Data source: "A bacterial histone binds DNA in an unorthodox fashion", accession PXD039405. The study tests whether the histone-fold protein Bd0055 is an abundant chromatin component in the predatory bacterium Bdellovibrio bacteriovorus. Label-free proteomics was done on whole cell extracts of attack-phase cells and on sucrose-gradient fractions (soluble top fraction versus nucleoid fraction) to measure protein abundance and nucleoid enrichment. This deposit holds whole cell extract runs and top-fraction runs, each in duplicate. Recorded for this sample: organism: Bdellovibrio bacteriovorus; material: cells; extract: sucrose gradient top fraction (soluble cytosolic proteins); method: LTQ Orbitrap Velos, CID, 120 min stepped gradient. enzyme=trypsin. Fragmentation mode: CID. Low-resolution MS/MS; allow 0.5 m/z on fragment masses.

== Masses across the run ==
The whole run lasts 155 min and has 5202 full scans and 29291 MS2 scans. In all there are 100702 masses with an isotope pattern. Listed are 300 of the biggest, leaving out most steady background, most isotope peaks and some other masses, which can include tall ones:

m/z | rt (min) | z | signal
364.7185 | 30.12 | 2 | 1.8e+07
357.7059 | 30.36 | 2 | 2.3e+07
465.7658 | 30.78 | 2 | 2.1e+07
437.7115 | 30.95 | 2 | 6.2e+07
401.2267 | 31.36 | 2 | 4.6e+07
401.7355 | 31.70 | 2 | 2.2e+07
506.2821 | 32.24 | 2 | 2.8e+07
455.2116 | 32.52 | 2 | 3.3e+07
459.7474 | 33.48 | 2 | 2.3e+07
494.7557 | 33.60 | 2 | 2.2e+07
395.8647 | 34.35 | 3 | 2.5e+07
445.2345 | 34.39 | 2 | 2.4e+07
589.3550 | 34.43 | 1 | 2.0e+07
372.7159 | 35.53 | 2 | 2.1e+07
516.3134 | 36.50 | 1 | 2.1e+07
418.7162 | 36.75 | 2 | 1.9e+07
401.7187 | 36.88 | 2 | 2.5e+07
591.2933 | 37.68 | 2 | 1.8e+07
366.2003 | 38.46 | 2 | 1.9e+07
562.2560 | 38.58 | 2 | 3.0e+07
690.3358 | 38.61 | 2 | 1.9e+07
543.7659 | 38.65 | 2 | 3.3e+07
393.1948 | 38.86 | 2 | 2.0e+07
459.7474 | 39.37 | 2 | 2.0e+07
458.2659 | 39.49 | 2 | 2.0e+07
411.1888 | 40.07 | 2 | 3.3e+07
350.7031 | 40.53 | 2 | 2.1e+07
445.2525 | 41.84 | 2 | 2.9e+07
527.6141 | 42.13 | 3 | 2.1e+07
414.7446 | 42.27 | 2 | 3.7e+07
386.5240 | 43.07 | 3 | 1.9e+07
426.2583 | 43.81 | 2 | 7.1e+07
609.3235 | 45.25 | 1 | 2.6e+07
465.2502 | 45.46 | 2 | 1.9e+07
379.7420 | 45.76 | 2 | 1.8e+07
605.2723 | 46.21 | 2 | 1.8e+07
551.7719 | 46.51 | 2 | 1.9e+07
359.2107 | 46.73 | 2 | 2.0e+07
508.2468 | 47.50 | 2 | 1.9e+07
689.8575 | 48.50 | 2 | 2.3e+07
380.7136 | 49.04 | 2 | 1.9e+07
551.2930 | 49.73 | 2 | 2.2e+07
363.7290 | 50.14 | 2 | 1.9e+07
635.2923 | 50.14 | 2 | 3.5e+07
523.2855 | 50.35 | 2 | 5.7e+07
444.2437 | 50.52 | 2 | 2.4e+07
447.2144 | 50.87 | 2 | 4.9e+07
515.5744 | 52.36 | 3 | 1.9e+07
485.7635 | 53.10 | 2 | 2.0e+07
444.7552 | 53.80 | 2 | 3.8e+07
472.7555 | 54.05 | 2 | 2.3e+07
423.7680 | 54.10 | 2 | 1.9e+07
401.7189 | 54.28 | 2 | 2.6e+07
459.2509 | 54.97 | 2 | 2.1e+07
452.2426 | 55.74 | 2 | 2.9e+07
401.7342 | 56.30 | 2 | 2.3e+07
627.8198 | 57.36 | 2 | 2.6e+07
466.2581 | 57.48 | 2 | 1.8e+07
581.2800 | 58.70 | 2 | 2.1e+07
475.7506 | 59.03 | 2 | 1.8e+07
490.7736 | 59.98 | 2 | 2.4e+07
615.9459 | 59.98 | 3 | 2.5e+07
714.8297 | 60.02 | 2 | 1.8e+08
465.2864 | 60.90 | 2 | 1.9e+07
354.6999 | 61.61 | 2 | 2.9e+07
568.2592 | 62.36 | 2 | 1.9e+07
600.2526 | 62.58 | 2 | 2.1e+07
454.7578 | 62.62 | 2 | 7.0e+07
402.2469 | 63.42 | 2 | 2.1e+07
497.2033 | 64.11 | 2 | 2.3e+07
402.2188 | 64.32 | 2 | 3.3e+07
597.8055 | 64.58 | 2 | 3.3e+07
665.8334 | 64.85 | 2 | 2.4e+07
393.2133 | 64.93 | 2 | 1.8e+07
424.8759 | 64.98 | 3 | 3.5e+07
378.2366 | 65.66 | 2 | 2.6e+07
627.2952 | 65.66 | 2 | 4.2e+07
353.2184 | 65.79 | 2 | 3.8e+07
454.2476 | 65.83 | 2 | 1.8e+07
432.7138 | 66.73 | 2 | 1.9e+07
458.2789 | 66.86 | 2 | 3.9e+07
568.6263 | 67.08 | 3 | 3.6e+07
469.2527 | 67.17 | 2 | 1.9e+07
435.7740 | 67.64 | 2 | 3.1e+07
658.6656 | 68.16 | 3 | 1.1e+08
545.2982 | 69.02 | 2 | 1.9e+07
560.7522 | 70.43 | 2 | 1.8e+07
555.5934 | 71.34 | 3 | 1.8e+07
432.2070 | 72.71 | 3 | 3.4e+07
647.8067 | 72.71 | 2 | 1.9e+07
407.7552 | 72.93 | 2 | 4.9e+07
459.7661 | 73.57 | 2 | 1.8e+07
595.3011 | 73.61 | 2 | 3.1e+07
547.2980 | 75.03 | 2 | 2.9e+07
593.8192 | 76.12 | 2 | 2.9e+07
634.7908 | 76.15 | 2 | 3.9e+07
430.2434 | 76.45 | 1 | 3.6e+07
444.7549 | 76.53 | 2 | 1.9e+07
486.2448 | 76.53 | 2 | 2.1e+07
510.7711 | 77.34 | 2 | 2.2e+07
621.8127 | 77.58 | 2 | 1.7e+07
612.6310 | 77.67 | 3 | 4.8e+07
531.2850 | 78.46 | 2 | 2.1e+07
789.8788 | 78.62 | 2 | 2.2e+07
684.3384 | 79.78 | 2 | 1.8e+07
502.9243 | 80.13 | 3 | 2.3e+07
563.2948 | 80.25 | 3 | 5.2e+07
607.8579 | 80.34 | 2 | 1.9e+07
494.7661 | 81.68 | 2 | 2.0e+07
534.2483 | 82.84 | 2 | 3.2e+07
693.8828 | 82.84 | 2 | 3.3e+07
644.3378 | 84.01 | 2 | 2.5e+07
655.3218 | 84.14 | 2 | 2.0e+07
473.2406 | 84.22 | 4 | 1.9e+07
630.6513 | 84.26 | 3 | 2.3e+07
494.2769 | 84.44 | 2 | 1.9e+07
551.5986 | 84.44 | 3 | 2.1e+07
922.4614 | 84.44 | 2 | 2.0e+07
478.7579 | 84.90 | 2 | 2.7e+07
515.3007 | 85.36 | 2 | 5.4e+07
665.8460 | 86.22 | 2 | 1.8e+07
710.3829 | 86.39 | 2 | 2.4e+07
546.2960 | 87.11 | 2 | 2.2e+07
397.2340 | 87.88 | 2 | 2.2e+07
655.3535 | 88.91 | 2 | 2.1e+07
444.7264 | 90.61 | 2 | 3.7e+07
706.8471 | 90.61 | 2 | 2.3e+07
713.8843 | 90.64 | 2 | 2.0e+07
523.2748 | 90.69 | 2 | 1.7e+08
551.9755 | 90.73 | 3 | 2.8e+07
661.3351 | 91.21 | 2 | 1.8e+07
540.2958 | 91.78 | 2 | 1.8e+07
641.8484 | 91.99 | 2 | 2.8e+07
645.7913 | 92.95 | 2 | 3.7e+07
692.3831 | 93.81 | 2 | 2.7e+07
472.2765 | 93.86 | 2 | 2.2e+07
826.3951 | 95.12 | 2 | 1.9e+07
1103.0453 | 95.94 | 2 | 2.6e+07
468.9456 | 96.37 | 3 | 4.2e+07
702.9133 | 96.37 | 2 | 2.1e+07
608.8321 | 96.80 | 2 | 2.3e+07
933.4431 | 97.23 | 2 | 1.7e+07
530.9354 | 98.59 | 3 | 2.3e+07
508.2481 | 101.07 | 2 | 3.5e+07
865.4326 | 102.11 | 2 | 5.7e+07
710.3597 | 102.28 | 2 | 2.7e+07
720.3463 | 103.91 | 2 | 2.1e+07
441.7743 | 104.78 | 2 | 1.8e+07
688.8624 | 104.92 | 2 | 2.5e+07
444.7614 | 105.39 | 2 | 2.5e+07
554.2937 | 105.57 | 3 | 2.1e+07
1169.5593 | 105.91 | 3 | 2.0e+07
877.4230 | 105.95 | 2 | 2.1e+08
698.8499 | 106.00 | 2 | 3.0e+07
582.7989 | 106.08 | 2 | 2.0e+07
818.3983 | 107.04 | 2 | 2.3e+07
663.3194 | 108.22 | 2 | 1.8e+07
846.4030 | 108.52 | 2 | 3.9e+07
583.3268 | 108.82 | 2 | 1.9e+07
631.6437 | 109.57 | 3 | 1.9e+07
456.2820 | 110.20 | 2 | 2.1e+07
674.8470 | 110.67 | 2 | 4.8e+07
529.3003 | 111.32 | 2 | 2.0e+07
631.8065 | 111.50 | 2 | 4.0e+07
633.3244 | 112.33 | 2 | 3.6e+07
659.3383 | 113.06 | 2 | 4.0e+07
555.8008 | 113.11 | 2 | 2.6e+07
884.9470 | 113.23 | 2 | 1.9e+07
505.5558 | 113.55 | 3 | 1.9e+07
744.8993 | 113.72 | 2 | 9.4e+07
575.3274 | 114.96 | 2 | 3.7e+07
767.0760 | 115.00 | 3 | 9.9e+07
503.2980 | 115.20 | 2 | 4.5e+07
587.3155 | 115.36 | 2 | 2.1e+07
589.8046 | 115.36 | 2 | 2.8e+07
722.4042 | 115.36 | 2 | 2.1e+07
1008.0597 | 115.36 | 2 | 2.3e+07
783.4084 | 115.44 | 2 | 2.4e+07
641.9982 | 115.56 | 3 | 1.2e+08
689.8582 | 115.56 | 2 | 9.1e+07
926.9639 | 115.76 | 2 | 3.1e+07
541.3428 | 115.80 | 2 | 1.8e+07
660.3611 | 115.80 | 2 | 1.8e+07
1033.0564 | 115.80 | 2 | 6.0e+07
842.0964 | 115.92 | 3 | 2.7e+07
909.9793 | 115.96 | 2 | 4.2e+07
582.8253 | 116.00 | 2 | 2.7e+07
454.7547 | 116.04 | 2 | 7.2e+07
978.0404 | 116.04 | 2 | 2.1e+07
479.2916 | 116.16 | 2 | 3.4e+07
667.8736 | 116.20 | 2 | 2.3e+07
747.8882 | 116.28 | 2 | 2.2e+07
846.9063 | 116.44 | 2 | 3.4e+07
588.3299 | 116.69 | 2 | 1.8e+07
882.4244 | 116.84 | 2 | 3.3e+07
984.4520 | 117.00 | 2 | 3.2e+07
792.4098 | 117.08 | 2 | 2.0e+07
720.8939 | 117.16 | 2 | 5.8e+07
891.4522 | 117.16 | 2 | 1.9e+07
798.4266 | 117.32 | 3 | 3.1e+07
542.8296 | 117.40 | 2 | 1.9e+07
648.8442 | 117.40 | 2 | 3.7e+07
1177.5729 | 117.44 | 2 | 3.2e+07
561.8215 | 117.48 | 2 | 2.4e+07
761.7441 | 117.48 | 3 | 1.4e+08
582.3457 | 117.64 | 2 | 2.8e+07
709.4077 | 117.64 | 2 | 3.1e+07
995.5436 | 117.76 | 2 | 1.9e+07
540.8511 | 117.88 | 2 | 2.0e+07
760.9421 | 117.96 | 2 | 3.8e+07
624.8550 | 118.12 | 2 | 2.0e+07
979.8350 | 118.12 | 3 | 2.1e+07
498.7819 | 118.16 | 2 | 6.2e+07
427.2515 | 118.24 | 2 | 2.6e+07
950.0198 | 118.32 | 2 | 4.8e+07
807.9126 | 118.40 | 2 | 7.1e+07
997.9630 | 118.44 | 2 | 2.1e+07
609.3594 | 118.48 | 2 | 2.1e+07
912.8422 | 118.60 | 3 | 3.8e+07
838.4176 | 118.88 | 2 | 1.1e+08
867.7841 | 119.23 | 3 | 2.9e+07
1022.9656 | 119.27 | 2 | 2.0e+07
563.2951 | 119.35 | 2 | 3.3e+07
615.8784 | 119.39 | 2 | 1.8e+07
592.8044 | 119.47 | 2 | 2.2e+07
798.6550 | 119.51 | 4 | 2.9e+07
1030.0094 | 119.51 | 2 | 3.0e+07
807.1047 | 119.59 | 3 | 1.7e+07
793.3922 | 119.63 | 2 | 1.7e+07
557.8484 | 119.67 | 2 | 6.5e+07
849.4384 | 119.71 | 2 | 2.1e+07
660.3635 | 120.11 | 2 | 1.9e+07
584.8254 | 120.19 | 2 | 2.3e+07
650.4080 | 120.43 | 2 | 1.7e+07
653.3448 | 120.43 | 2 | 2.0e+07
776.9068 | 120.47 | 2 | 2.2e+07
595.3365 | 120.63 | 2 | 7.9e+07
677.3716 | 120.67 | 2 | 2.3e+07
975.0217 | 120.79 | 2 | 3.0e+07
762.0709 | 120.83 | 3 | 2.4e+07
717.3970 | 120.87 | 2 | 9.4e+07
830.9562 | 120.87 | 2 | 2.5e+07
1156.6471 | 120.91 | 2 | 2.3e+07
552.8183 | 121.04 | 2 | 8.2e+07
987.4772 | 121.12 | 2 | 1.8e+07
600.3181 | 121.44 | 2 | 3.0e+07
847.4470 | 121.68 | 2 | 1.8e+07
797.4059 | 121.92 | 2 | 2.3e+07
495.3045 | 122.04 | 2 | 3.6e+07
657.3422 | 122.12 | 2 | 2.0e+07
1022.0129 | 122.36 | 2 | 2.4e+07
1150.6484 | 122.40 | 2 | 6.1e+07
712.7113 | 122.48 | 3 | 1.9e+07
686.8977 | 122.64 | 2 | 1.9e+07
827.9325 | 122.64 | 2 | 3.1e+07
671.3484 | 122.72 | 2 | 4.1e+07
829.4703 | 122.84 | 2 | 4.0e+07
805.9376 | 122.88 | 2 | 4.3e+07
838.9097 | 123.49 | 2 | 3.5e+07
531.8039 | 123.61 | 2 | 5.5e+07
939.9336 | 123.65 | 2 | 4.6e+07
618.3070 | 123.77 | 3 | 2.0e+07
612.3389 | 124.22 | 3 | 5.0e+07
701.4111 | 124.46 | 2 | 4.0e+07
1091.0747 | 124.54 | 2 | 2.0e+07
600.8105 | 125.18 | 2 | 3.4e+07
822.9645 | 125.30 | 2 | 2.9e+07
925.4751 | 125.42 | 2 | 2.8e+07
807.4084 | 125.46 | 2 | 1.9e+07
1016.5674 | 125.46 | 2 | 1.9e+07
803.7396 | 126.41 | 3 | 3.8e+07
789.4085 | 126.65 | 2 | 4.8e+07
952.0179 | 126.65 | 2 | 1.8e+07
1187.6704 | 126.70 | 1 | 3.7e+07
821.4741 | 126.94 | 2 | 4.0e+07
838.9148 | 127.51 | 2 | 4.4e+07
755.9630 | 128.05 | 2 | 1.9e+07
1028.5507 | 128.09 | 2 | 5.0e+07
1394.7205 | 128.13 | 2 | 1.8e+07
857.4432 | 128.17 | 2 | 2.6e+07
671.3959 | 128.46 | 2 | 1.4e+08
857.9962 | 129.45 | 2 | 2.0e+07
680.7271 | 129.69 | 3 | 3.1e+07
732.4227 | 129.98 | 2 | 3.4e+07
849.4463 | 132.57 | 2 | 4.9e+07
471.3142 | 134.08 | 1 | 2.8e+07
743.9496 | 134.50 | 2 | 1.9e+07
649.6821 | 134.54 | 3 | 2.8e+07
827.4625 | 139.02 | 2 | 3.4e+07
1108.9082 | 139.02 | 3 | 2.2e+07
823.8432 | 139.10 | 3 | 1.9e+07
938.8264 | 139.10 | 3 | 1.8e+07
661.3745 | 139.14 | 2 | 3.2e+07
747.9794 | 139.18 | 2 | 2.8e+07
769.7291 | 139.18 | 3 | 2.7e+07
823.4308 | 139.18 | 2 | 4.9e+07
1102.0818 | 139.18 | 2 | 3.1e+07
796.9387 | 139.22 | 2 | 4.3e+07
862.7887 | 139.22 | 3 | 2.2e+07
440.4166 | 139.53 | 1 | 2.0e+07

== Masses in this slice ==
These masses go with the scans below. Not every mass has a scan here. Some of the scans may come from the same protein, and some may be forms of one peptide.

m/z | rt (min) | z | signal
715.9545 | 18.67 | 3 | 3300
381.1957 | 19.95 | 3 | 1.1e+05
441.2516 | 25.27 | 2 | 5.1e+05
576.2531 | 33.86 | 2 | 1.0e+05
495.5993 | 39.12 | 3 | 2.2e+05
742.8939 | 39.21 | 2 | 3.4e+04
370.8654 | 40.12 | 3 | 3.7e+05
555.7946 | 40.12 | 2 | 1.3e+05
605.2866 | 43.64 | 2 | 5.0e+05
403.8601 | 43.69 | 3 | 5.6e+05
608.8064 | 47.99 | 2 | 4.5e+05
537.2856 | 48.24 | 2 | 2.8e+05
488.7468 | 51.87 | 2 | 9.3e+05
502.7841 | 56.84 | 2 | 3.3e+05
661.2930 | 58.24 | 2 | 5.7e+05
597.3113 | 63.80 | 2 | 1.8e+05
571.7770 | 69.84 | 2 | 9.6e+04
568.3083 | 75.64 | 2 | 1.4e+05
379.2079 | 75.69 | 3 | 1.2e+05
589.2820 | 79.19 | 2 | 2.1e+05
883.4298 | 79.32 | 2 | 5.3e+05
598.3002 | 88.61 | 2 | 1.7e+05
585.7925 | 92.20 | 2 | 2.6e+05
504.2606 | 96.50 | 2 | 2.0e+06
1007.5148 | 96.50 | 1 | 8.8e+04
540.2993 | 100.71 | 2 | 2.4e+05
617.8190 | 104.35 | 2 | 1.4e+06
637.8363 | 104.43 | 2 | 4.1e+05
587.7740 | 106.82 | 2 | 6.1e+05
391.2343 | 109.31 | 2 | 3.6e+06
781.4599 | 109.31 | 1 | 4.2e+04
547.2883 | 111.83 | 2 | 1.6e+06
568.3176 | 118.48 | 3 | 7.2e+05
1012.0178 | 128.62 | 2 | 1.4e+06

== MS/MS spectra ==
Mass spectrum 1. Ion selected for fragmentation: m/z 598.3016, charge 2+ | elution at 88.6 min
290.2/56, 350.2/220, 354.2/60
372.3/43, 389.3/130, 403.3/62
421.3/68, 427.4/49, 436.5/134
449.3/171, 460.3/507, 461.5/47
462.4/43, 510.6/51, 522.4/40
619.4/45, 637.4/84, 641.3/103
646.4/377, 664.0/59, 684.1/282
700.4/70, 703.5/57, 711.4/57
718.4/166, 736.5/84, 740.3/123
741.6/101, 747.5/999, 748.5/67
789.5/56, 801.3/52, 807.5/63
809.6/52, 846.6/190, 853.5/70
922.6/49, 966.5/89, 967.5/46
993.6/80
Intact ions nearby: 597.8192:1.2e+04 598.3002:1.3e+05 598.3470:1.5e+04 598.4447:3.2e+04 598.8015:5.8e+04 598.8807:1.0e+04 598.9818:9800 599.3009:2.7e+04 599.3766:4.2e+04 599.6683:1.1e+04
Ions assigned: y2 (290.2), b3 (350.2), y3-NH3 (372.3), y3 (389.3), a4 (421.3), b4 (449.3), y4 (460.3), y4 iso1 (461.5), b6-H2O (619.4), b6 (637.4), y6 (646.4), b7-H2O (718.4), b7 (736.5), y7 (747.5), y7 iso1 (748.5), b8-H2O (789.5), b8 (807.5), y8 (846.6), y9 (993.6)
Potential peptides:
1. SDFVTSVAVDR (prob. 99%)
Protein: Tetratricopeptide repeat protein (Bd3409, Q6MHX5)

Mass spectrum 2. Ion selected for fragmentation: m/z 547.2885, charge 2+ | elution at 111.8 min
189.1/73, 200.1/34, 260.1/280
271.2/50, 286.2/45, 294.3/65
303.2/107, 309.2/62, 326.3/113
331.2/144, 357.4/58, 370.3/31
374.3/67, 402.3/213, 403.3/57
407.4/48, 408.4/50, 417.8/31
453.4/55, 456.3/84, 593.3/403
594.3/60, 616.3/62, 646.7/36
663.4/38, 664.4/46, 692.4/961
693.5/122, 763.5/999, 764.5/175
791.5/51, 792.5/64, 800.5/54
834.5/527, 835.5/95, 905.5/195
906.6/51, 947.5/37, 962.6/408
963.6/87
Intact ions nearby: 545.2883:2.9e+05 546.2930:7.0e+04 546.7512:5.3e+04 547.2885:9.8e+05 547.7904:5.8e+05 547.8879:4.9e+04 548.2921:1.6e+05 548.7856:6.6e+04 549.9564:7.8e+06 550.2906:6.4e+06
Ions assigned: b2 (189.1), b3 (260.1), y2 (294.3), a4 (303.2), b4 (331.2), b5 (402.3), b5 iso1 (403.3), y3 (407.4), y8^2+ (417.8), y9^2+ (453.4), y5 (593.3), y5 iso1 (594.3), b7 (616.3), y6 (692.4), y6 iso1 (693.5), y7 (763.5), y7 iso1 (764.5), b9 (800.5), y8 (834.5), y8 iso1 (835.5), y9 (905.5), y9 iso1 (906.6), b10 (947.5), y10 (962.6), y10 iso1 (963.6)
Potential peptides:
1. MGAAAVDALFK (prob. 99%)
Protein: ATP-dependent 6-phosphofructokinase (pfkA, Q6MI00)

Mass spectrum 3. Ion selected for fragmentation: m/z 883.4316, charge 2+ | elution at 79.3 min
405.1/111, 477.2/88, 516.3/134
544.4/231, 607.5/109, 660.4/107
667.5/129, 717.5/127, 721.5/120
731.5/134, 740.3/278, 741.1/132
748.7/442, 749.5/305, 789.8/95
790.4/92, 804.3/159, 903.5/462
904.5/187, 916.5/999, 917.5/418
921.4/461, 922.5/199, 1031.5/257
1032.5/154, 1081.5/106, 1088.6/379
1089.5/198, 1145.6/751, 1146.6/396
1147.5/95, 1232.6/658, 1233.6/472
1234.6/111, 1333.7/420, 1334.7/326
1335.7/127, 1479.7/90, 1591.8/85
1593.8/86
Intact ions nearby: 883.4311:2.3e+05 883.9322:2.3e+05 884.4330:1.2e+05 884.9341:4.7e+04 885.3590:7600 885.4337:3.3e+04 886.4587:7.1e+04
Ions assigned: b5-H2O (516.3), y5 (544.4), b7-H2O (660.4), y14^2+ (667.5), b8-H2O (717.5), y15^2+ (748.7), b10-H2O (903.5), b10-H2O iso1 (904.5), y9 (916.5), y9 iso1 (917.5), b10 (921.4), b10 iso1 (922.5), y10 (1031.5), y10 iso1 (1032.5), y11 (1088.6), y11 iso1 (1089.5), y12 (1145.6), y12 iso1 (1146.6), y13 (1232.6), y13 iso1 (1233.6), y14 (1333.7), y14 iso1 (1334.7), y15-NH3 (1479.7), b17 (1591.8)
Potential peptides:
1. IGVYTSGGDAPGM(ox)NAAIR (prob. 98%)
Protein: ATP-dependent 6-phosphofructokinase (pfkA, Q6MI00)

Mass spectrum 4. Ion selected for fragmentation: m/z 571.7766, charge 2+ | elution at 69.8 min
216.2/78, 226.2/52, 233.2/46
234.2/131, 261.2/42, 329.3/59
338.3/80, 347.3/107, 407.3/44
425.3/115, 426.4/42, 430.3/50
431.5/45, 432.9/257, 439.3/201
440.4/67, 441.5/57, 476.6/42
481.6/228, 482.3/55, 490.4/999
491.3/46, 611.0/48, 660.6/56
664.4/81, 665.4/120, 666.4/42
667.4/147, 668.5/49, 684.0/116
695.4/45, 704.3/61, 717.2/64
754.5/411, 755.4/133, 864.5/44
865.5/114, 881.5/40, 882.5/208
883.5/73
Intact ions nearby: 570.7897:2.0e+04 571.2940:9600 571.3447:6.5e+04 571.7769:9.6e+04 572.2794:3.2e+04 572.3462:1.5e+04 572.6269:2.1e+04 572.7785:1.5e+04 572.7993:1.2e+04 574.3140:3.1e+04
Ions assigned: a2 (233.2), b2 (261.2), y2 (338.3), y7-H2O^2+ (432.9), y3 (439.3), y3 iso1 (440.4), y8^2+ (490.4), y5 (667.4), y5 iso1 (668.5), b6 (704.3), y6 (754.5), y6 iso1 (755.4), y7-H2O (864.5), y7-NH3 (865.5), y7 (882.5), y7 iso1 (883.5)
Potential peptides:
1. YPQSLDTYR (prob. 99%)
Protein: Tetratricopeptide repeat protein (Bd3409, Q6MHX5)

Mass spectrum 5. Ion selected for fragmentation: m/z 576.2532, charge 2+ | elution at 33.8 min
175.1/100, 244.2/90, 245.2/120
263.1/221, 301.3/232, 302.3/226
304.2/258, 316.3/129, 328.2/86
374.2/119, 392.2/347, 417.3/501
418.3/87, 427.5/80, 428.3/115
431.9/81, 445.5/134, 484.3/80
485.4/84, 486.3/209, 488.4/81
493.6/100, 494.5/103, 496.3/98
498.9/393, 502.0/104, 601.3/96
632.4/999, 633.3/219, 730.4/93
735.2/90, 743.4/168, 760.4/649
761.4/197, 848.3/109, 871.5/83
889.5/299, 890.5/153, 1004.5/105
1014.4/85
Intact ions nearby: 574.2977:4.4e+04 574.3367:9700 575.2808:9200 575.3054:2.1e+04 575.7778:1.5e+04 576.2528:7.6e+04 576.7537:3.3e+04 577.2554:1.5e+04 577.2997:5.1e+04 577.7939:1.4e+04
Ions assigned: y1 (175.1), b2-H2O (245.2), b2 (263.1), y2 (304.2), b3-H2O (374.2), b3 (392.2), y3 (417.3), y3 iso1 (418.3), y7^2+ (445.5), y5 (632.4), y5 iso1 (633.3), y6-NH3 (743.4), y6 (760.4), y6 iso1 (761.4), b7 (848.3), y7-H2O (871.5), y7 (889.5), y7 iso1 (890.5), y8 (1004.5)
Potential peptides:
1. M(ox)DEQSQIER (prob. 99%)
Protein: Tetratricopeptide repeat protein (Bd3409, Q6MHX5)

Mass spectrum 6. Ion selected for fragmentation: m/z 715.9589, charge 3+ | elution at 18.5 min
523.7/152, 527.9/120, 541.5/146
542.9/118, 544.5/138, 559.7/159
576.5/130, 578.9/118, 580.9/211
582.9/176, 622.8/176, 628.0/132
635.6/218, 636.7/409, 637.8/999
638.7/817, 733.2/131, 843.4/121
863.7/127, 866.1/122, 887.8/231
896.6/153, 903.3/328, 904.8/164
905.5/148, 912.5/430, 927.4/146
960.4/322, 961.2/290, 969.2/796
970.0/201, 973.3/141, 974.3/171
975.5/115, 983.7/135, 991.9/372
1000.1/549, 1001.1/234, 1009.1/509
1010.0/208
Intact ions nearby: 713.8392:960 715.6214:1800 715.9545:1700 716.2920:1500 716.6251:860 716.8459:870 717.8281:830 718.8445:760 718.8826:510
Ions assigned: no ion series assigned
Potential peptides: no peptide assigned

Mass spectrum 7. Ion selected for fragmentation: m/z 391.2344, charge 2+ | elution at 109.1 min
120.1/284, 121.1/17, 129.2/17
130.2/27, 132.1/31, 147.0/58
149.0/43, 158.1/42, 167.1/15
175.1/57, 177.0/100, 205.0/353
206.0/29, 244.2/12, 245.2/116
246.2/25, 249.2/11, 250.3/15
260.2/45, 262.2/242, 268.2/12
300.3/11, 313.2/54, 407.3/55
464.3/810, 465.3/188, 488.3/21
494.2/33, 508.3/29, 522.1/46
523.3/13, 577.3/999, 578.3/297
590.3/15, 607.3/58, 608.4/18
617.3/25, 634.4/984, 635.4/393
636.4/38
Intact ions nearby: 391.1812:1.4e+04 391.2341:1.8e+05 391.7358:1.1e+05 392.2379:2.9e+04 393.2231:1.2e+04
Ions assigned: y1-NH3 (130.2), y1 (147.0), a2 (177.0), b2 (205.0), y2 (260.2), y3 (407.3), y4 (464.3), y4 iso1 (465.3), b5 (522.1), b5 iso1 (523.3), y5 (577.3), y5 iso1 (578.3), y6 (634.4)
Potential peptides:
1. FGLGFIK (prob. 99%)
Protein: Uncharacterized protein (Bd1320, Q6MND8)

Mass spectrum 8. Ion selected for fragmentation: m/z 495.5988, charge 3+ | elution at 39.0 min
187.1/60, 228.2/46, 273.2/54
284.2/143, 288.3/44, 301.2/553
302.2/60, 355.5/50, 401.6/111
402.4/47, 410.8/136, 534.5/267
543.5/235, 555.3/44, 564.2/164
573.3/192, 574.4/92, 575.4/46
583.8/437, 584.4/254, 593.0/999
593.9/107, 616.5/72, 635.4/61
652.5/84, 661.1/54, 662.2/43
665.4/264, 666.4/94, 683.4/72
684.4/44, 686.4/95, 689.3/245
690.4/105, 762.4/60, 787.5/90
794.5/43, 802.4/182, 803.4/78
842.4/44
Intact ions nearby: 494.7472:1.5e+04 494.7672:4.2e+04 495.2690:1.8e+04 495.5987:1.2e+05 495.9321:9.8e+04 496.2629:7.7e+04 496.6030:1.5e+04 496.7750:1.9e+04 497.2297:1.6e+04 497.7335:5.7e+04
Ions assigned: a2 (273.2), b2-NH3 (284.2), y3-NH3 (288.3), b2 (301.2), y8^2+ or b7-H2O^2+ (401.6), b7^2+ (410.8), y11-H2O^2+ (534.5), y11^2+ (543.5), y6 (564.2), y12-H2O^2+ (583.8), a5 or y12-NH3^2+ (584.4), y12^2+ (593.0), y13-H2O^2+ (652.5), y7 (665.4), y7 iso1 (666.4), b6 (683.4), y8 (802.4), y8 iso1 (803.4)
Potential peptides:
1. YHVVLAHTSATSAK (prob. 90%)
Protein: Uncharacterized protein (Bd1320, Q6MND8)

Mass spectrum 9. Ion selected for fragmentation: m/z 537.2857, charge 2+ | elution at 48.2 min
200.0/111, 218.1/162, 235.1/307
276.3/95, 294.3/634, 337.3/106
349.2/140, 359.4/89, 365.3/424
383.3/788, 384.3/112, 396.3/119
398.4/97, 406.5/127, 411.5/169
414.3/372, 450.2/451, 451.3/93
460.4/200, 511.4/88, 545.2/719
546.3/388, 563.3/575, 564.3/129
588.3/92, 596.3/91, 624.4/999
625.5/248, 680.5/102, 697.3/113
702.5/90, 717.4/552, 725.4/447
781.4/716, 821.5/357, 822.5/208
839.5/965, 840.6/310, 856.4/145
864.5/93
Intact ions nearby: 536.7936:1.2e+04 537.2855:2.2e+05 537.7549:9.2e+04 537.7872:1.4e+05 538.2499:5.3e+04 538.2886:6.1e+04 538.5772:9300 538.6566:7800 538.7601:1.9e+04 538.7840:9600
Ions assigned: y2 (218.1), b2 (235.1), b3 (349.2), y4-H2O (396.3), y4 (414.3), b4 (450.2), b4 iso1 (451.3), y5 (511.4), b5-H2O (545.2), b5 (563.3), b5 iso1 (564.3), y6 (624.4), y6 iso1 (625.5), y7 (725.4), y8 (839.5), y8 iso1 (840.6), b8 (856.4)
Potential peptides:
1. SM(ox)NTLPPVAK (prob. 99%)
Protein: Uncharacterized protein (Bd1320, Q6MND8)

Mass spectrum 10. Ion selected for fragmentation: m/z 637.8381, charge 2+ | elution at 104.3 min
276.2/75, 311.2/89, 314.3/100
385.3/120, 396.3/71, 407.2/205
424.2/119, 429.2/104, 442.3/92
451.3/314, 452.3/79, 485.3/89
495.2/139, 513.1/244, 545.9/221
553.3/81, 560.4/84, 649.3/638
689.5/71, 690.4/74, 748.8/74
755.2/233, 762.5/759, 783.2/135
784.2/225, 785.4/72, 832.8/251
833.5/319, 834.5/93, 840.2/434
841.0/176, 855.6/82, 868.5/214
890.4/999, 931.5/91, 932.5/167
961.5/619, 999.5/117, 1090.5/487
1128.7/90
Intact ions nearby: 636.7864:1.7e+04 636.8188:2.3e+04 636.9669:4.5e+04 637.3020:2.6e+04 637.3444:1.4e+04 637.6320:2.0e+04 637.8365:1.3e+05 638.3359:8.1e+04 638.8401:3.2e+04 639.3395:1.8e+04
Ions assigned: y2 (276.2), b3 (314.3), b4 (385.3), y3 (407.2), b5-H2O (424.2), b5 (442.3), a6 (485.3), b6-H2O (495.2), b6 (513.1), y10^2+ (545.9), y5 (649.3), b8 (755.2), y6 (762.5), y7 (833.5), y7 iso1 (834.5), b9 (868.5), y8 (890.4), y9 (961.5), b10 (999.5), y10 (1090.5), b11 (1128.7)
Potential peptides:
1. ALEAGAIEIMEK (prob. 90%)

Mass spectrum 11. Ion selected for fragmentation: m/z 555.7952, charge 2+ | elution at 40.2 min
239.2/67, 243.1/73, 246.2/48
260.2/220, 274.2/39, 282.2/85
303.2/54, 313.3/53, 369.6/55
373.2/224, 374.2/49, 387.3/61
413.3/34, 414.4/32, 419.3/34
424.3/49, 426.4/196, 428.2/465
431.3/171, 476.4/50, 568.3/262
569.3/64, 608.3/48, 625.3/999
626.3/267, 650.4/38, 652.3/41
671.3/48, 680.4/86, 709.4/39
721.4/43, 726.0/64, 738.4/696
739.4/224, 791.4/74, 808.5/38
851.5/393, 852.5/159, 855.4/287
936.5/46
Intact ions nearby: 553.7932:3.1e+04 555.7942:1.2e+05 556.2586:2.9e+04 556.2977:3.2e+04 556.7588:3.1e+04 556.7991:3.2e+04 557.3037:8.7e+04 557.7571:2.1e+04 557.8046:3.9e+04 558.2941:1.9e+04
Ions assigned: b2-NH3 (243.1), b2 (260.2), y2 (303.2), y5^2+ (313.3), b3 (373.2), b3 iso1 (374.2), y3-H2O (413.3), y7^2+ (426.4), y3 (431.3), y4 (568.3), y4 iso1 (569.3), y5-NH3 (608.3), y5 (625.3), y5 iso1 (626.3), a6 (652.3), b6 (680.4), y6-NH3 (721.4), y6 (738.4), y6 iso1 (739.4), b7-NH3 (791.4), b7 (808.5), y7 (851.5), y7 iso1 (852.5), b8 (936.5)
Potential peptides:
1. VC(cam)ILGHQQR (prob. 99%)
Protein: ATP-dependent 6-phosphofructokinase (pfkA, Q6MI00)

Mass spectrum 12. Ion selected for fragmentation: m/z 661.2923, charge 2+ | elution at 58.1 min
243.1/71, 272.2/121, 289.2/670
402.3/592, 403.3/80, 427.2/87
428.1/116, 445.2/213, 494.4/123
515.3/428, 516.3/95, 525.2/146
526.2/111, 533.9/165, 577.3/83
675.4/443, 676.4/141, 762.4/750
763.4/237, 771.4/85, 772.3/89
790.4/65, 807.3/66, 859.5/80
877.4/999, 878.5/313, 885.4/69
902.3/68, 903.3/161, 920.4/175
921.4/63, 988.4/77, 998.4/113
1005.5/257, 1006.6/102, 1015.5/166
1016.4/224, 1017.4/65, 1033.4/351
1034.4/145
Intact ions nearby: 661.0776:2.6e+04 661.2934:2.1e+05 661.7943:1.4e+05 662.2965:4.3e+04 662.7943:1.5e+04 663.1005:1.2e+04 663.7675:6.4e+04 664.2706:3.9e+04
Ions assigned: y2-NH3 (272.2), y2 (289.2), y3 (402.3), y3 iso1 (403.3), b4-H2O (427.2), b4-NH3 (428.1), b4 (445.2), y8-H2O^2+ (494.4), y4 (515.3), y4 iso1 (516.3), y5 (675.4), y5 iso1 (676.4), y6 (762.4), y6 iso1 (763.4), b7-NH3 (790.4), b7 (807.3), y7-H2O (859.5), y7 (877.4), y7 iso1 (878.5), b8-H2O (902.3), b8-NH3 (903.3), b8 (920.4), b8 iso1 (921.4), y8-NH3 (988.4), y8 (1005.5), y8 iso1 (1006.6), b9-H2O (1015.5), b9-NH3 (1016.4), b9-NH3 iso1 (1017.4), b9 (1033.4), b9 iso1 (1034.4)
Potential peptides:
1. DSNQDSC(cam)LINR (prob. 99%)
Protein: Protein phosphatase (Bd0397, Q6MQR3)

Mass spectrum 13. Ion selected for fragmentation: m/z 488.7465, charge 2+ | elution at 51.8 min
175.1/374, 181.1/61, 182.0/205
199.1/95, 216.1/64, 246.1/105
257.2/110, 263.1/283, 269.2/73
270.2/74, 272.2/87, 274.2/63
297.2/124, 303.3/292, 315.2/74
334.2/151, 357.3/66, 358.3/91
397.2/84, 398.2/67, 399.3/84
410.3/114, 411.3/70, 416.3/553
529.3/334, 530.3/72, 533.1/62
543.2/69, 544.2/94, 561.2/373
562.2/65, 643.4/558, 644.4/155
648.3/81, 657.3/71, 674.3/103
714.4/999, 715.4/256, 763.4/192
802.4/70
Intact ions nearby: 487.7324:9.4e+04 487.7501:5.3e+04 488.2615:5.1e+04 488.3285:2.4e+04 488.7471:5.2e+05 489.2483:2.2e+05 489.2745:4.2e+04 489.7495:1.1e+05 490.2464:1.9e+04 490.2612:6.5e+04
Ions assigned: y1 (175.1), b2-NH3 (246.1), b2 (263.1), y2 (303.3), b3 (334.2), y3-NH3 (399.3), y3 (416.3), y4 (529.3), y4 iso1 (530.3), b5-H2O (543.2), b5-NH3 (544.2), b5 (561.2), b5 iso1 (562.2), y5 (643.4), y5 iso1 (644.4), b6-NH3 (657.3), b6 (674.3), y6 (714.4), y6 iso1 (715.4), b7 (802.4)
Potential peptides:
1. DM(ox)ANIIQR (prob. 99%)
Protein: ATP-dependent 6-phosphofructokinase (pfkA, Q6MI00)

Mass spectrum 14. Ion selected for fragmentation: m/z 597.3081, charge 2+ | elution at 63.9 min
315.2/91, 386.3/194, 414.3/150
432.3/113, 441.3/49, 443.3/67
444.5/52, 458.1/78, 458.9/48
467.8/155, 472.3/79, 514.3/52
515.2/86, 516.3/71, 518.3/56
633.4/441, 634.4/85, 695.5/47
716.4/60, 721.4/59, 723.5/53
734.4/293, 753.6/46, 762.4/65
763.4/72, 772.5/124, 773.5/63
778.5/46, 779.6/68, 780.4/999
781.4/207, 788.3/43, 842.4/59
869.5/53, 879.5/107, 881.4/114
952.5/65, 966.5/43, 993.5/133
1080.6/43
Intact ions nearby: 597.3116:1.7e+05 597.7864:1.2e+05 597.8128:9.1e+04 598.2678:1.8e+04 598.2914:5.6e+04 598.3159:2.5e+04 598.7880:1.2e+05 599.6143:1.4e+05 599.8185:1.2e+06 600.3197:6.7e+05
Ions assigned: b3 (315.2), a4 (386.3), b4 (414.3), y4-H2O (514.3), y4-NH3 (515.2), y5 (633.4), y5 iso1 (634.4), y6-NH3 (763.4), b7-H2O (772.5), y6 (780.4), y6 iso1 (781.4), y7 (879.5), y8 (993.5), y9 (1080.6)
Potential peptides:
1. LSNVFTQEQK (prob. 90%)
Protein: Tetratricopeptide repeat protein (Bd3409, Q6MHX5)

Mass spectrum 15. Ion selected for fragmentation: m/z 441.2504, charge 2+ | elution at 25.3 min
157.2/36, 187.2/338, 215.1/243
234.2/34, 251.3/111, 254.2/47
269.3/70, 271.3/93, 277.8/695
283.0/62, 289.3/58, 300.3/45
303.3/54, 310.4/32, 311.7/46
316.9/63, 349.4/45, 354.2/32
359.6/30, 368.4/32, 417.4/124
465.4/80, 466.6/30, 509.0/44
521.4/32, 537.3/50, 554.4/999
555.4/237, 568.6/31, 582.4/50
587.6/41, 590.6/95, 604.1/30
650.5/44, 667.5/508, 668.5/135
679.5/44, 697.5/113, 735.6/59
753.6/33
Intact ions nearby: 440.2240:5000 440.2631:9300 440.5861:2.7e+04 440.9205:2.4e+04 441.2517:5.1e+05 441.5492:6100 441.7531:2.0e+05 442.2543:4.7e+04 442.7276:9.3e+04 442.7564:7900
Ions assigned: a2 (187.2), b2 (215.1), y4^2+ (277.8), a3 (300.3), y2 (303.3), b3-H2O (310.4), y3 (417.4), b4 (465.4), y4-NH3 (537.3), y4 (554.4), y4 iso1 (555.4), y5-NH3 (650.5), y5 (667.5), y5 iso1 (668.5), b6 (735.6)
Potential peptides:
1. TLIHNRQ (prob. 95%)
Protein: Uncharacterized protein (Bd1320, Q6MND8)

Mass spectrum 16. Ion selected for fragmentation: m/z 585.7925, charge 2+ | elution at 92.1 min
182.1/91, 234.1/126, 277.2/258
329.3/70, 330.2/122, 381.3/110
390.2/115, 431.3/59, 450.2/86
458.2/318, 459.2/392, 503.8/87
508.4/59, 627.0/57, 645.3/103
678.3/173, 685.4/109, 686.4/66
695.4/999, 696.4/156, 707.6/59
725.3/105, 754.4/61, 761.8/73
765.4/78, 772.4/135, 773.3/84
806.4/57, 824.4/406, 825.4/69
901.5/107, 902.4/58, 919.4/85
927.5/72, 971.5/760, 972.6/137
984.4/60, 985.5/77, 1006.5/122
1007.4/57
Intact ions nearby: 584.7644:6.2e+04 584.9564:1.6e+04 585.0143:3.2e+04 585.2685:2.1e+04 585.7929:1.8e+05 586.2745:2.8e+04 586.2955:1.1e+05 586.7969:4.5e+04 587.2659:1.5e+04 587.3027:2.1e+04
Ions assigned: b2-H2O (182.1), y2 (234.1), b3-H2O (329.3), b3-NH3 (330.2), y3 (381.3), y4-H2O (450.2), b4-H2O (458.2), b4-NH3 (459.2), y6-NH3 (678.3), b6-H2O (685.4), y6 (695.4), y6 iso1 (696.4), b7-H2O (772.4), y7-H2O (806.4), y7 (824.4), y7 iso1 (825.4), b8-H2O (919.4), y8 (971.5), y8 iso1 (972.6), b9-H2O (1006.5)
Potential peptides:
1. QAFELNSFSK (prob. 99%)
Protein: Uncharacterized protein (Bd0221, Q6MR77)

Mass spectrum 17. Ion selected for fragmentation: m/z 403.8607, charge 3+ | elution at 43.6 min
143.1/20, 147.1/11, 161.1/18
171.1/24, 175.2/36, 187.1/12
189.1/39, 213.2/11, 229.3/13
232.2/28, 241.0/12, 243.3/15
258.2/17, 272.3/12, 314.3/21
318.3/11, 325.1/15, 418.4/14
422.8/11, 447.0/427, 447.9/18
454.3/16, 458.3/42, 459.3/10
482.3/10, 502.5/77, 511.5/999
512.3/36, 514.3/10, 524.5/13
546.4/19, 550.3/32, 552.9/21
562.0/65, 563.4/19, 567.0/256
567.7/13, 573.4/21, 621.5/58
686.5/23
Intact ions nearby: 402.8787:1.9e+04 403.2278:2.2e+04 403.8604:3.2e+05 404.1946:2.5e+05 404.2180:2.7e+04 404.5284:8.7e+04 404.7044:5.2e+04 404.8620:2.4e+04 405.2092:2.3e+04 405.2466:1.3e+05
Ions assigned: b2-H2O (171.1), y1 (175.2), b2 (189.1), y2 (232.2), y7^2+ (447.0), y4 (458.3), y4 iso1 (459.3), y8^2+ (511.5), y9-H2O^2+ (552.9), y9^2+ (562.0)
Potential peptides:
1. STEFMRPEGR (prob. 99%)
Protein: ATP-dependent 6-phosphofructokinase (pfkA, Q6MI00)

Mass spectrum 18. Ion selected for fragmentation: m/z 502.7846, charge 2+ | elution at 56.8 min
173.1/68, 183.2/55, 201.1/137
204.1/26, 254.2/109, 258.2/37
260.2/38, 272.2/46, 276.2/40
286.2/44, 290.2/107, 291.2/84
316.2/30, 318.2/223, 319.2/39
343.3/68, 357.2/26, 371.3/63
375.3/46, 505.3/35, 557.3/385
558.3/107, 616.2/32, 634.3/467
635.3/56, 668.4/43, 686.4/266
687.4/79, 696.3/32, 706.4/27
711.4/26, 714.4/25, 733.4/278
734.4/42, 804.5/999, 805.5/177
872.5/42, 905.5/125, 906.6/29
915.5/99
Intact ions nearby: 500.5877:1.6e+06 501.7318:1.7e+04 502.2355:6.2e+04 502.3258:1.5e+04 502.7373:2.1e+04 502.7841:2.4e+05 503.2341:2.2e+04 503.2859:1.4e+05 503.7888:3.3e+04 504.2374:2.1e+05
Ions assigned: a2 (173.1), b2-H2O (183.2), b2 (201.1), y2 (204.1), b3-H2O (254.2), b3 (272.2), y3 (291.2), a4 (343.3), b4 (371.3), y5 (505.3), y6 (634.3), y6 iso1 (635.3), a7 (686.4), b7 (714.4), y7 (733.4), y7 iso1 (734.4), y8 (804.5), y8 iso1 (805.5), y9 (905.5), y9 iso1 (906.6)
Potential peptides:
1. VTAVETLSGK (prob. 99%)
Protein: Bifunctional purine biosynthesis protein PurH (purH, Q6MIZ2)

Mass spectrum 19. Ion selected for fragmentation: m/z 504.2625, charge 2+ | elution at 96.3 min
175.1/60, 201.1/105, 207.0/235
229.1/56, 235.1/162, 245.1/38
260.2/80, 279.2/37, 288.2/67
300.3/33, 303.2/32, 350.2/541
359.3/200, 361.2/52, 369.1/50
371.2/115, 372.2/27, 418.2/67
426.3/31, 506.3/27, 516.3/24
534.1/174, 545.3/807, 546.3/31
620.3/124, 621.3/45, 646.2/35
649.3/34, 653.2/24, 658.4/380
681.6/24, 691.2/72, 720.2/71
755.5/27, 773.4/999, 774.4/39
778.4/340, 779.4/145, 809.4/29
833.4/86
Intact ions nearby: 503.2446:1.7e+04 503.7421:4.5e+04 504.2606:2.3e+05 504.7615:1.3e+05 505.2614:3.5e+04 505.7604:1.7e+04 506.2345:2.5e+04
Ions assigned: y1 (175.1), a2 (207.0), b2 (235.1), y2 (288.2), b3 (350.2), y3 (359.3), a5 (506.3), b5-H2O (516.3), b5 (534.1), y5 (545.3), y5 iso1 (546.3), b6 (649.3), y6 (658.4), b7 (720.2), y7-H2O (755.5), y7 (773.4), y7 iso1 (774.4), b8 (833.4)
Potential peptides:
1. AYDLADAIR (prob. 99%)
Protein: ATP-dependent 6-phosphofructokinase (pfkA, Q6MI00)

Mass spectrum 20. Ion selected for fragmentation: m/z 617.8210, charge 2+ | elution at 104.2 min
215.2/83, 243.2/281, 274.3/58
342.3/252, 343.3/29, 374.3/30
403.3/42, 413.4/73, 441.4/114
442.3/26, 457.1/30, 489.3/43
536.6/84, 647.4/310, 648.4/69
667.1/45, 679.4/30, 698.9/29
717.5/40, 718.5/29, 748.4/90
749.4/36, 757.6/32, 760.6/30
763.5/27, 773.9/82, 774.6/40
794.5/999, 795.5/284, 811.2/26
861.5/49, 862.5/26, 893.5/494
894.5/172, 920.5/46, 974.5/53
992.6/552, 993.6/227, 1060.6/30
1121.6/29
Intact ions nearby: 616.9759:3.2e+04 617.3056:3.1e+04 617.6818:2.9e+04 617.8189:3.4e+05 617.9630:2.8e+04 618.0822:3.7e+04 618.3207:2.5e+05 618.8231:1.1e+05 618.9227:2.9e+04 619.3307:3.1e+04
Ions assigned: a2 (215.2), b2 (243.2), y2 (274.3), b3 (342.3), y3 (403.3), a4 (413.4), b4 (441.4), b4 iso1 (442.3), y5 (647.4), y5 iso1 (648.4), b6 (717.5), y6 (794.5), y6 iso1 (795.5), y7 (893.5), y7 iso1 (894.5), y8-H2O (974.5), y8 (992.6), y8 iso1 (993.6), b9 (1060.6), y9 (1121.6)
Potential peptides:
1. IEVVFEDEVR (prob. 99%)
Protein: Uncharacterized protein (Bd1320, Q6MND8)

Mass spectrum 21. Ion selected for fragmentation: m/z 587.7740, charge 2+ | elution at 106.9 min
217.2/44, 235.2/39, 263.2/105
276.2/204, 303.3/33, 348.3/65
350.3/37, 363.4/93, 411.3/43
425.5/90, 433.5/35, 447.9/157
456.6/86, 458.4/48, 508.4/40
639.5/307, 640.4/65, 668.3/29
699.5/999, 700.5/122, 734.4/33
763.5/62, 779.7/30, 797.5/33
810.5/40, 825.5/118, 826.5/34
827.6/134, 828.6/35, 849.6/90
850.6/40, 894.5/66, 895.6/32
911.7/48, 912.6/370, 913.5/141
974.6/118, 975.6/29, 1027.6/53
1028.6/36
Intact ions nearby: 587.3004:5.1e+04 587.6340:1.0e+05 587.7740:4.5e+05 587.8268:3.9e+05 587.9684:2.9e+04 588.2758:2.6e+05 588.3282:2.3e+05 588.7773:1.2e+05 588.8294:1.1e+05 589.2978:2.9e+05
Ions assigned: a2 (235.2), b2 (263.2), b3 (350.3), y3 (363.4), y7-H2O^2+ (447.9), y4-H2O (458.4), a4 (508.4), y5 (639.5), y5 iso1 (640.4), b5 (699.5), b5 iso1 (700.5), y6 (825.5), y6 iso1 (826.5), y7-H2O (894.5), y7 (912.6), b7 (913.5), y8 (1027.6), b8 (1028.6)
Potential peptides:
1. FDSWYLTDK (prob. 99%)
Protein: Protein phosphatase (Bd0397, Q6MQR3)

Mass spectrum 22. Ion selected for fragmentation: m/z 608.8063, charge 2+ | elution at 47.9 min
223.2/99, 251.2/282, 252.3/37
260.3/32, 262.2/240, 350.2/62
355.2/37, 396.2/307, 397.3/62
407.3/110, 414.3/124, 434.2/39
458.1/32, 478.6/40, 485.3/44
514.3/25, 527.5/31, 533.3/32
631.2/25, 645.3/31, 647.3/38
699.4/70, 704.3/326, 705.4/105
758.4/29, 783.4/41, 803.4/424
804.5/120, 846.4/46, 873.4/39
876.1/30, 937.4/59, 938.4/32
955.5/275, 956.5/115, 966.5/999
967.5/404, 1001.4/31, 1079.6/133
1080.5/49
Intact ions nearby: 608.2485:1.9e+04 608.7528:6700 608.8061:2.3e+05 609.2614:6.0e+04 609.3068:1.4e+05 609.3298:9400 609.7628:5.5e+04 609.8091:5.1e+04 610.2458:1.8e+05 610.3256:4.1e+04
Ions assigned: a2 (223.2), b2 (251.2), y2 (262.2), b3-H2O (396.2), b3-H2O iso1 (397.3), b3 (414.3), y4 (434.2), a4 (485.3), y5 (533.3), y6 (647.3), y7 (704.3), y7 iso1 (705.4), b7 (783.4), y8 (803.4), y8 iso1 (804.5), b9-H2O (937.4), b9 (955.5), b9 iso1 (956.5), y9 (966.5), y9 iso1 (967.5), y10 (1079.6), y10 iso1 (1080.5)
Potential peptides:
1. HLYVGNVGDSR (prob. 99%)
Protein: Protein phosphatase (Bd0397, Q6MQR3)

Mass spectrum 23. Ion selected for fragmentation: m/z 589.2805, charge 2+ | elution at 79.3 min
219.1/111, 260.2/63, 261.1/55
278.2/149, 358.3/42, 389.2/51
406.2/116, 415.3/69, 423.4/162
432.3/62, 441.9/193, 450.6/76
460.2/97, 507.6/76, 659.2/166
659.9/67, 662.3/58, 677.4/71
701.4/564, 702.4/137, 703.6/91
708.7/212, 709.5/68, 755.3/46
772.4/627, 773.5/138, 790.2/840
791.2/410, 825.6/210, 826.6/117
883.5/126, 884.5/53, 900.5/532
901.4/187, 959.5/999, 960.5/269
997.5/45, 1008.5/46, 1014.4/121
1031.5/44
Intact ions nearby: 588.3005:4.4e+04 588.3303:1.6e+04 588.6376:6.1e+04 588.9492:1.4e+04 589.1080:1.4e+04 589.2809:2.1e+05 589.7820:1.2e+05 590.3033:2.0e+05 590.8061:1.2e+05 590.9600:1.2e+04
Ions assigned: b2 (278.2), b3-NH3 (389.2), b3 (406.2), y3 (423.4), y7-H2O^2+ (441.9), b4-NH3 (460.2), y5 (701.4), y5 iso1 (702.4), b6 (755.3), y6 (772.4), y6 iso1 (773.5), y7-NH3 (883.5), y7-NH3 iso1 (884.5), y7 (900.5), y7 iso1 (901.4), y8-NH3 (997.5), b8-NH3 or y8 (1014.4), b8 (1031.5)
Potential peptides:
1. YNQAYDYLK (prob. 98%)
Protein: Tetratricopeptide repeat protein (Bd3409, Q6MHX5)

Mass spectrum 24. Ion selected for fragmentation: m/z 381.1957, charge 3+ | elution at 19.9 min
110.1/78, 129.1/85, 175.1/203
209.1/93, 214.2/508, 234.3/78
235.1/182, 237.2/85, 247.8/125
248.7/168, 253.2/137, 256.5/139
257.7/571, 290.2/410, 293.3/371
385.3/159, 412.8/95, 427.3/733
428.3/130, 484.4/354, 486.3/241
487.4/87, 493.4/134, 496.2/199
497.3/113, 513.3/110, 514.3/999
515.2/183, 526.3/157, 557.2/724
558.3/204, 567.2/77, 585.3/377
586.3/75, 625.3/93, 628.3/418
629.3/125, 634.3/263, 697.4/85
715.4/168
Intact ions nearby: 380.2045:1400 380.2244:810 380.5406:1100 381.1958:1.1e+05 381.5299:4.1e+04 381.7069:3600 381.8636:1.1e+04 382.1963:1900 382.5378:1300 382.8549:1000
Ions assigned: imm(H) (110.1), y1 (175.1), y3^2+ (214.2), b2-NH3 or y7^3+ (253.2), y4^2+ (257.7), y2 (290.2), y5^2+ (293.3), b3 (385.3), y3 (427.3), y3 iso1 (428.3), b9^2+ (484.4), b4 (486.3), b4 iso1 (487.4), y4 (514.3), y4 iso1 (515.2), b5 (557.2), b5 iso1 (558.3), y5-H2O (567.2), y5 (585.3), y5 iso1 (586.3), b6 (628.3), b6 iso1 (629.3), b7-H2O (697.4), b7 (715.4)
Potential peptides:
1. IRDTAASHDR (prob. 99%)
Protein: ATP-dependent 6-phosphofructokinase (pfkA, Q6MI00)

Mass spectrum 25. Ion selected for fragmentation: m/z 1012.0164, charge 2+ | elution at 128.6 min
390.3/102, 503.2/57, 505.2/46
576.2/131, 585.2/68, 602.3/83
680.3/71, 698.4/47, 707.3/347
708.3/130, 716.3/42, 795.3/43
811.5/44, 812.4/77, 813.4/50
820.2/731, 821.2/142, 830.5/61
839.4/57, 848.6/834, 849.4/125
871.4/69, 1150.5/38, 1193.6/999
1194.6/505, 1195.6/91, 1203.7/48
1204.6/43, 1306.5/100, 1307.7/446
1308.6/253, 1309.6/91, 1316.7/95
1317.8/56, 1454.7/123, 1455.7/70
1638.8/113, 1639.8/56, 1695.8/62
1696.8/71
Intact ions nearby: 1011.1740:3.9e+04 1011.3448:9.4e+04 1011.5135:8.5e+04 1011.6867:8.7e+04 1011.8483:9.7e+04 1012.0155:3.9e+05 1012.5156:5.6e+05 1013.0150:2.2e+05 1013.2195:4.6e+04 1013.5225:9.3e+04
Ions assigned: no ion series assigned
Potential peptides: unassigned

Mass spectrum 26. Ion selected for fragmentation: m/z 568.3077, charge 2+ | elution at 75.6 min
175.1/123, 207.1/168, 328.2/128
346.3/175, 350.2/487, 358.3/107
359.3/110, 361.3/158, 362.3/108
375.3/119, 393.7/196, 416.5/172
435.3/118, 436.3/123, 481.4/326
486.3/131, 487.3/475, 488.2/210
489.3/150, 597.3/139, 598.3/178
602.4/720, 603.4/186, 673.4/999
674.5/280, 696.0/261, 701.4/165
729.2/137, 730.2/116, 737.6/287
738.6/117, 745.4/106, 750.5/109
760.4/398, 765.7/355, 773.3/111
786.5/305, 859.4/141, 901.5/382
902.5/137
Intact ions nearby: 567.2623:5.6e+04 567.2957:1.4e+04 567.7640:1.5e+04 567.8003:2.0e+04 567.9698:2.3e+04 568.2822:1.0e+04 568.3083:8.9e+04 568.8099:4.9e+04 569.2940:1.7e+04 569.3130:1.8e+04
Compared with scan 19, the neutral mass is about 128.09 Da heavier. The peaks in common include scan 19's b3. Moved by the same mass: that scan's y3 to 487.3 (y4 here), y5 to 673.4 (y6 here), y6 to 786.5 (y7 here), y7 to 901.5 (y8 here).
Ions assigned: a2 (207.1), b3 (350.2), y7^2+ (393.7), a4 (435.3), y4 (487.3), y4 iso1 (488.2), y5 (602.4), y5 iso1 (603.4), y6 (673.4), y6 iso1 (674.5), y7 (786.5), y8 (901.5), y8 iso1 (902.5)
Potential peptides:
1. AYDLADAIRK (prob. 99%)
Protein: ATP-dependent 6-phosphofructokinase (pfkA, Q6MI00)

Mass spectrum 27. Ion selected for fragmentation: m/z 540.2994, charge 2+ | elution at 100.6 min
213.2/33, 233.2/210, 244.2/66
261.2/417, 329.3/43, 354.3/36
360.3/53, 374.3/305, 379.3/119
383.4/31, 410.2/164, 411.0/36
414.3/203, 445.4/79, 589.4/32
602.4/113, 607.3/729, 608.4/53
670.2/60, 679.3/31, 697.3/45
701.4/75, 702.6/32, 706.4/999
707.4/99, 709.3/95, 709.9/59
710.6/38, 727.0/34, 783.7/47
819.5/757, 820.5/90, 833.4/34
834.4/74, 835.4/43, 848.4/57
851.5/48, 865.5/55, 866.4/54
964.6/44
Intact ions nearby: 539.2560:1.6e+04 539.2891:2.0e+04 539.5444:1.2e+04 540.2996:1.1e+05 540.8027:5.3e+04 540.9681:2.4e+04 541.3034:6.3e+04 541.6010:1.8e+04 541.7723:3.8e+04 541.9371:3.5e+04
Ions assigned: a2 (233.2), b2 (261.2), b3 (374.3), y3 (379.3), y7^2+ (410.2), a4 (445.4), y5-H2O (589.4), b5 (602.4), y5 (607.3), y5 iso1 (608.4), b6 (701.4), b6 iso1 (702.6), y6 (706.4), y6 iso1 (707.4), y7 (819.5), y7 iso1 (820.5), b7 (848.4)
Potential peptides:
1. LFIVEVM(ox)GR (prob. 99%)
Protein: ATP-dependent 6-phosphofructokinase (pfkA, Q6MI00)

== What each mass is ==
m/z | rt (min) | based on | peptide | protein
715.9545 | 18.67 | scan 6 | unknown | -
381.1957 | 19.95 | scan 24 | IRDTAASHDR | pfkA
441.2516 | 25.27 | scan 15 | TLIHNRQ | Uncharacterized protein (Q6MND8)
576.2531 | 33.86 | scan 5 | M(ox)DEQSQIER | Tetratricopeptide repeat protein (Q6MHX5)
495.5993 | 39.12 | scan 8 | YHVVLAHTSATSAK | Uncharacterized protein (Q6MND8)
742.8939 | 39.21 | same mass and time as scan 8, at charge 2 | YHVVLAHTSATSAK | Uncharacterized protein (Q6MND8)
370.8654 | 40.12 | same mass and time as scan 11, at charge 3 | VC(cam)ILGHQQR | pfkA
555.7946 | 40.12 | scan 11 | VC(cam)ILGHQQR | pfkA
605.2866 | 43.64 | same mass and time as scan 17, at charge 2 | STEFMRPEGR | pfkA
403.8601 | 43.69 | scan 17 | STEFMRPEGR | pfkA
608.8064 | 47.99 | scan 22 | HLYVGNVGDSR | Protein phosphatase (Q6MQR3)
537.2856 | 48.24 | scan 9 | SM(ox)NTLPPVAK | Uncharacterized protein (Q6MND8)
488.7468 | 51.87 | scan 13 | DM(ox)ANIIQR | pfkA
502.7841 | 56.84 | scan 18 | VTAVETLSGK | purH
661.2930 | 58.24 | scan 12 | DSNQDSC(cam)LINR | Protein phosphatase (Q6MQR3)
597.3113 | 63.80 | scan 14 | LSNVFTQEQK | Tetratricopeptide repeat protein (Q6MHX5)
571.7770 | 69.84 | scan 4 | YPQSLDTYR | Tetratricopeptide repeat protein (Q6MHX5)
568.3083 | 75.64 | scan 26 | AYDLADAIRK | pfkA
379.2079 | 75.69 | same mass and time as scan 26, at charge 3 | AYDLADAIRK | pfkA
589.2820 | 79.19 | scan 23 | YNQAYDYLK | Tetratricopeptide repeat protein (Q6MHX5)
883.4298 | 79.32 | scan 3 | IGVYTSGGDAPGM(ox)NAAIR | pfkA
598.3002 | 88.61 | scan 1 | SDFVTSVAVDR | Tetratricopeptide repeat protein (Q6MHX5)
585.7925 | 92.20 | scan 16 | QAFELNSFSK | Uncharacterized protein (Q6MR77)
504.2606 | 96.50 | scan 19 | AYDLADAIR | pfkA
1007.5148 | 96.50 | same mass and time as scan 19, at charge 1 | AYDLADAIR | pfkA
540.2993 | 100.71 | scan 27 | LFIVEVM(ox)GR | pfkA
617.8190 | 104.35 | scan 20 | IEVVFEDEVR | Uncharacterized protein (Q6MND8)
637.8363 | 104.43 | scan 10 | ALEAGAIEIMEK | -
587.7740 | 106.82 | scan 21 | FDSWYLTDK | Protein phosphatase (Q6MQR3)
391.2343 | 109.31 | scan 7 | FGLGFIK | Uncharacterized protein (Q6MND8)
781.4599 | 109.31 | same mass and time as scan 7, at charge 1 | FGLGFIK | Uncharacterized protein (Q6MND8)
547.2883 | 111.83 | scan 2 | MGAAAVDALFK | pfkA
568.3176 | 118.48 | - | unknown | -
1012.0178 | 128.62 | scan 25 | unknown | -

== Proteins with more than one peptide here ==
- Scans 1, 4, 5, 14 and 23: 5 peptides of Tetratricopeptide repeat protein (Bd3409, Q6MHX5). These scans cover residues 95-105, 485-493, 723-741 and 749-757 of its 940 residues.
- Scans 2, 3, 11, 13, 17, 19, 24, 26 and 27: 9 peptides of ATP-dependent 6-phosphofructokinase (pfkA, Q6MI00). These scans cover residues 11-28, 63-70, 80-89, 161-179, 237-246, 254-262 and 277-287 of its 329 residues.
- Scans 7, 8, 9, 15 and 20: 5 peptides of Uncharacterized protein (Bd1320, Q6MND8). These scans cover residues 2-11, 25-38, 117-123 and 130-146 of its 146 residues.
- Scans 12, 21 and 22: 3 peptides of Protein phosphatase (Bd0397, Q6MQR3). These scans cover residues 16-24, 29-39 and 123-133 of its 254 residues.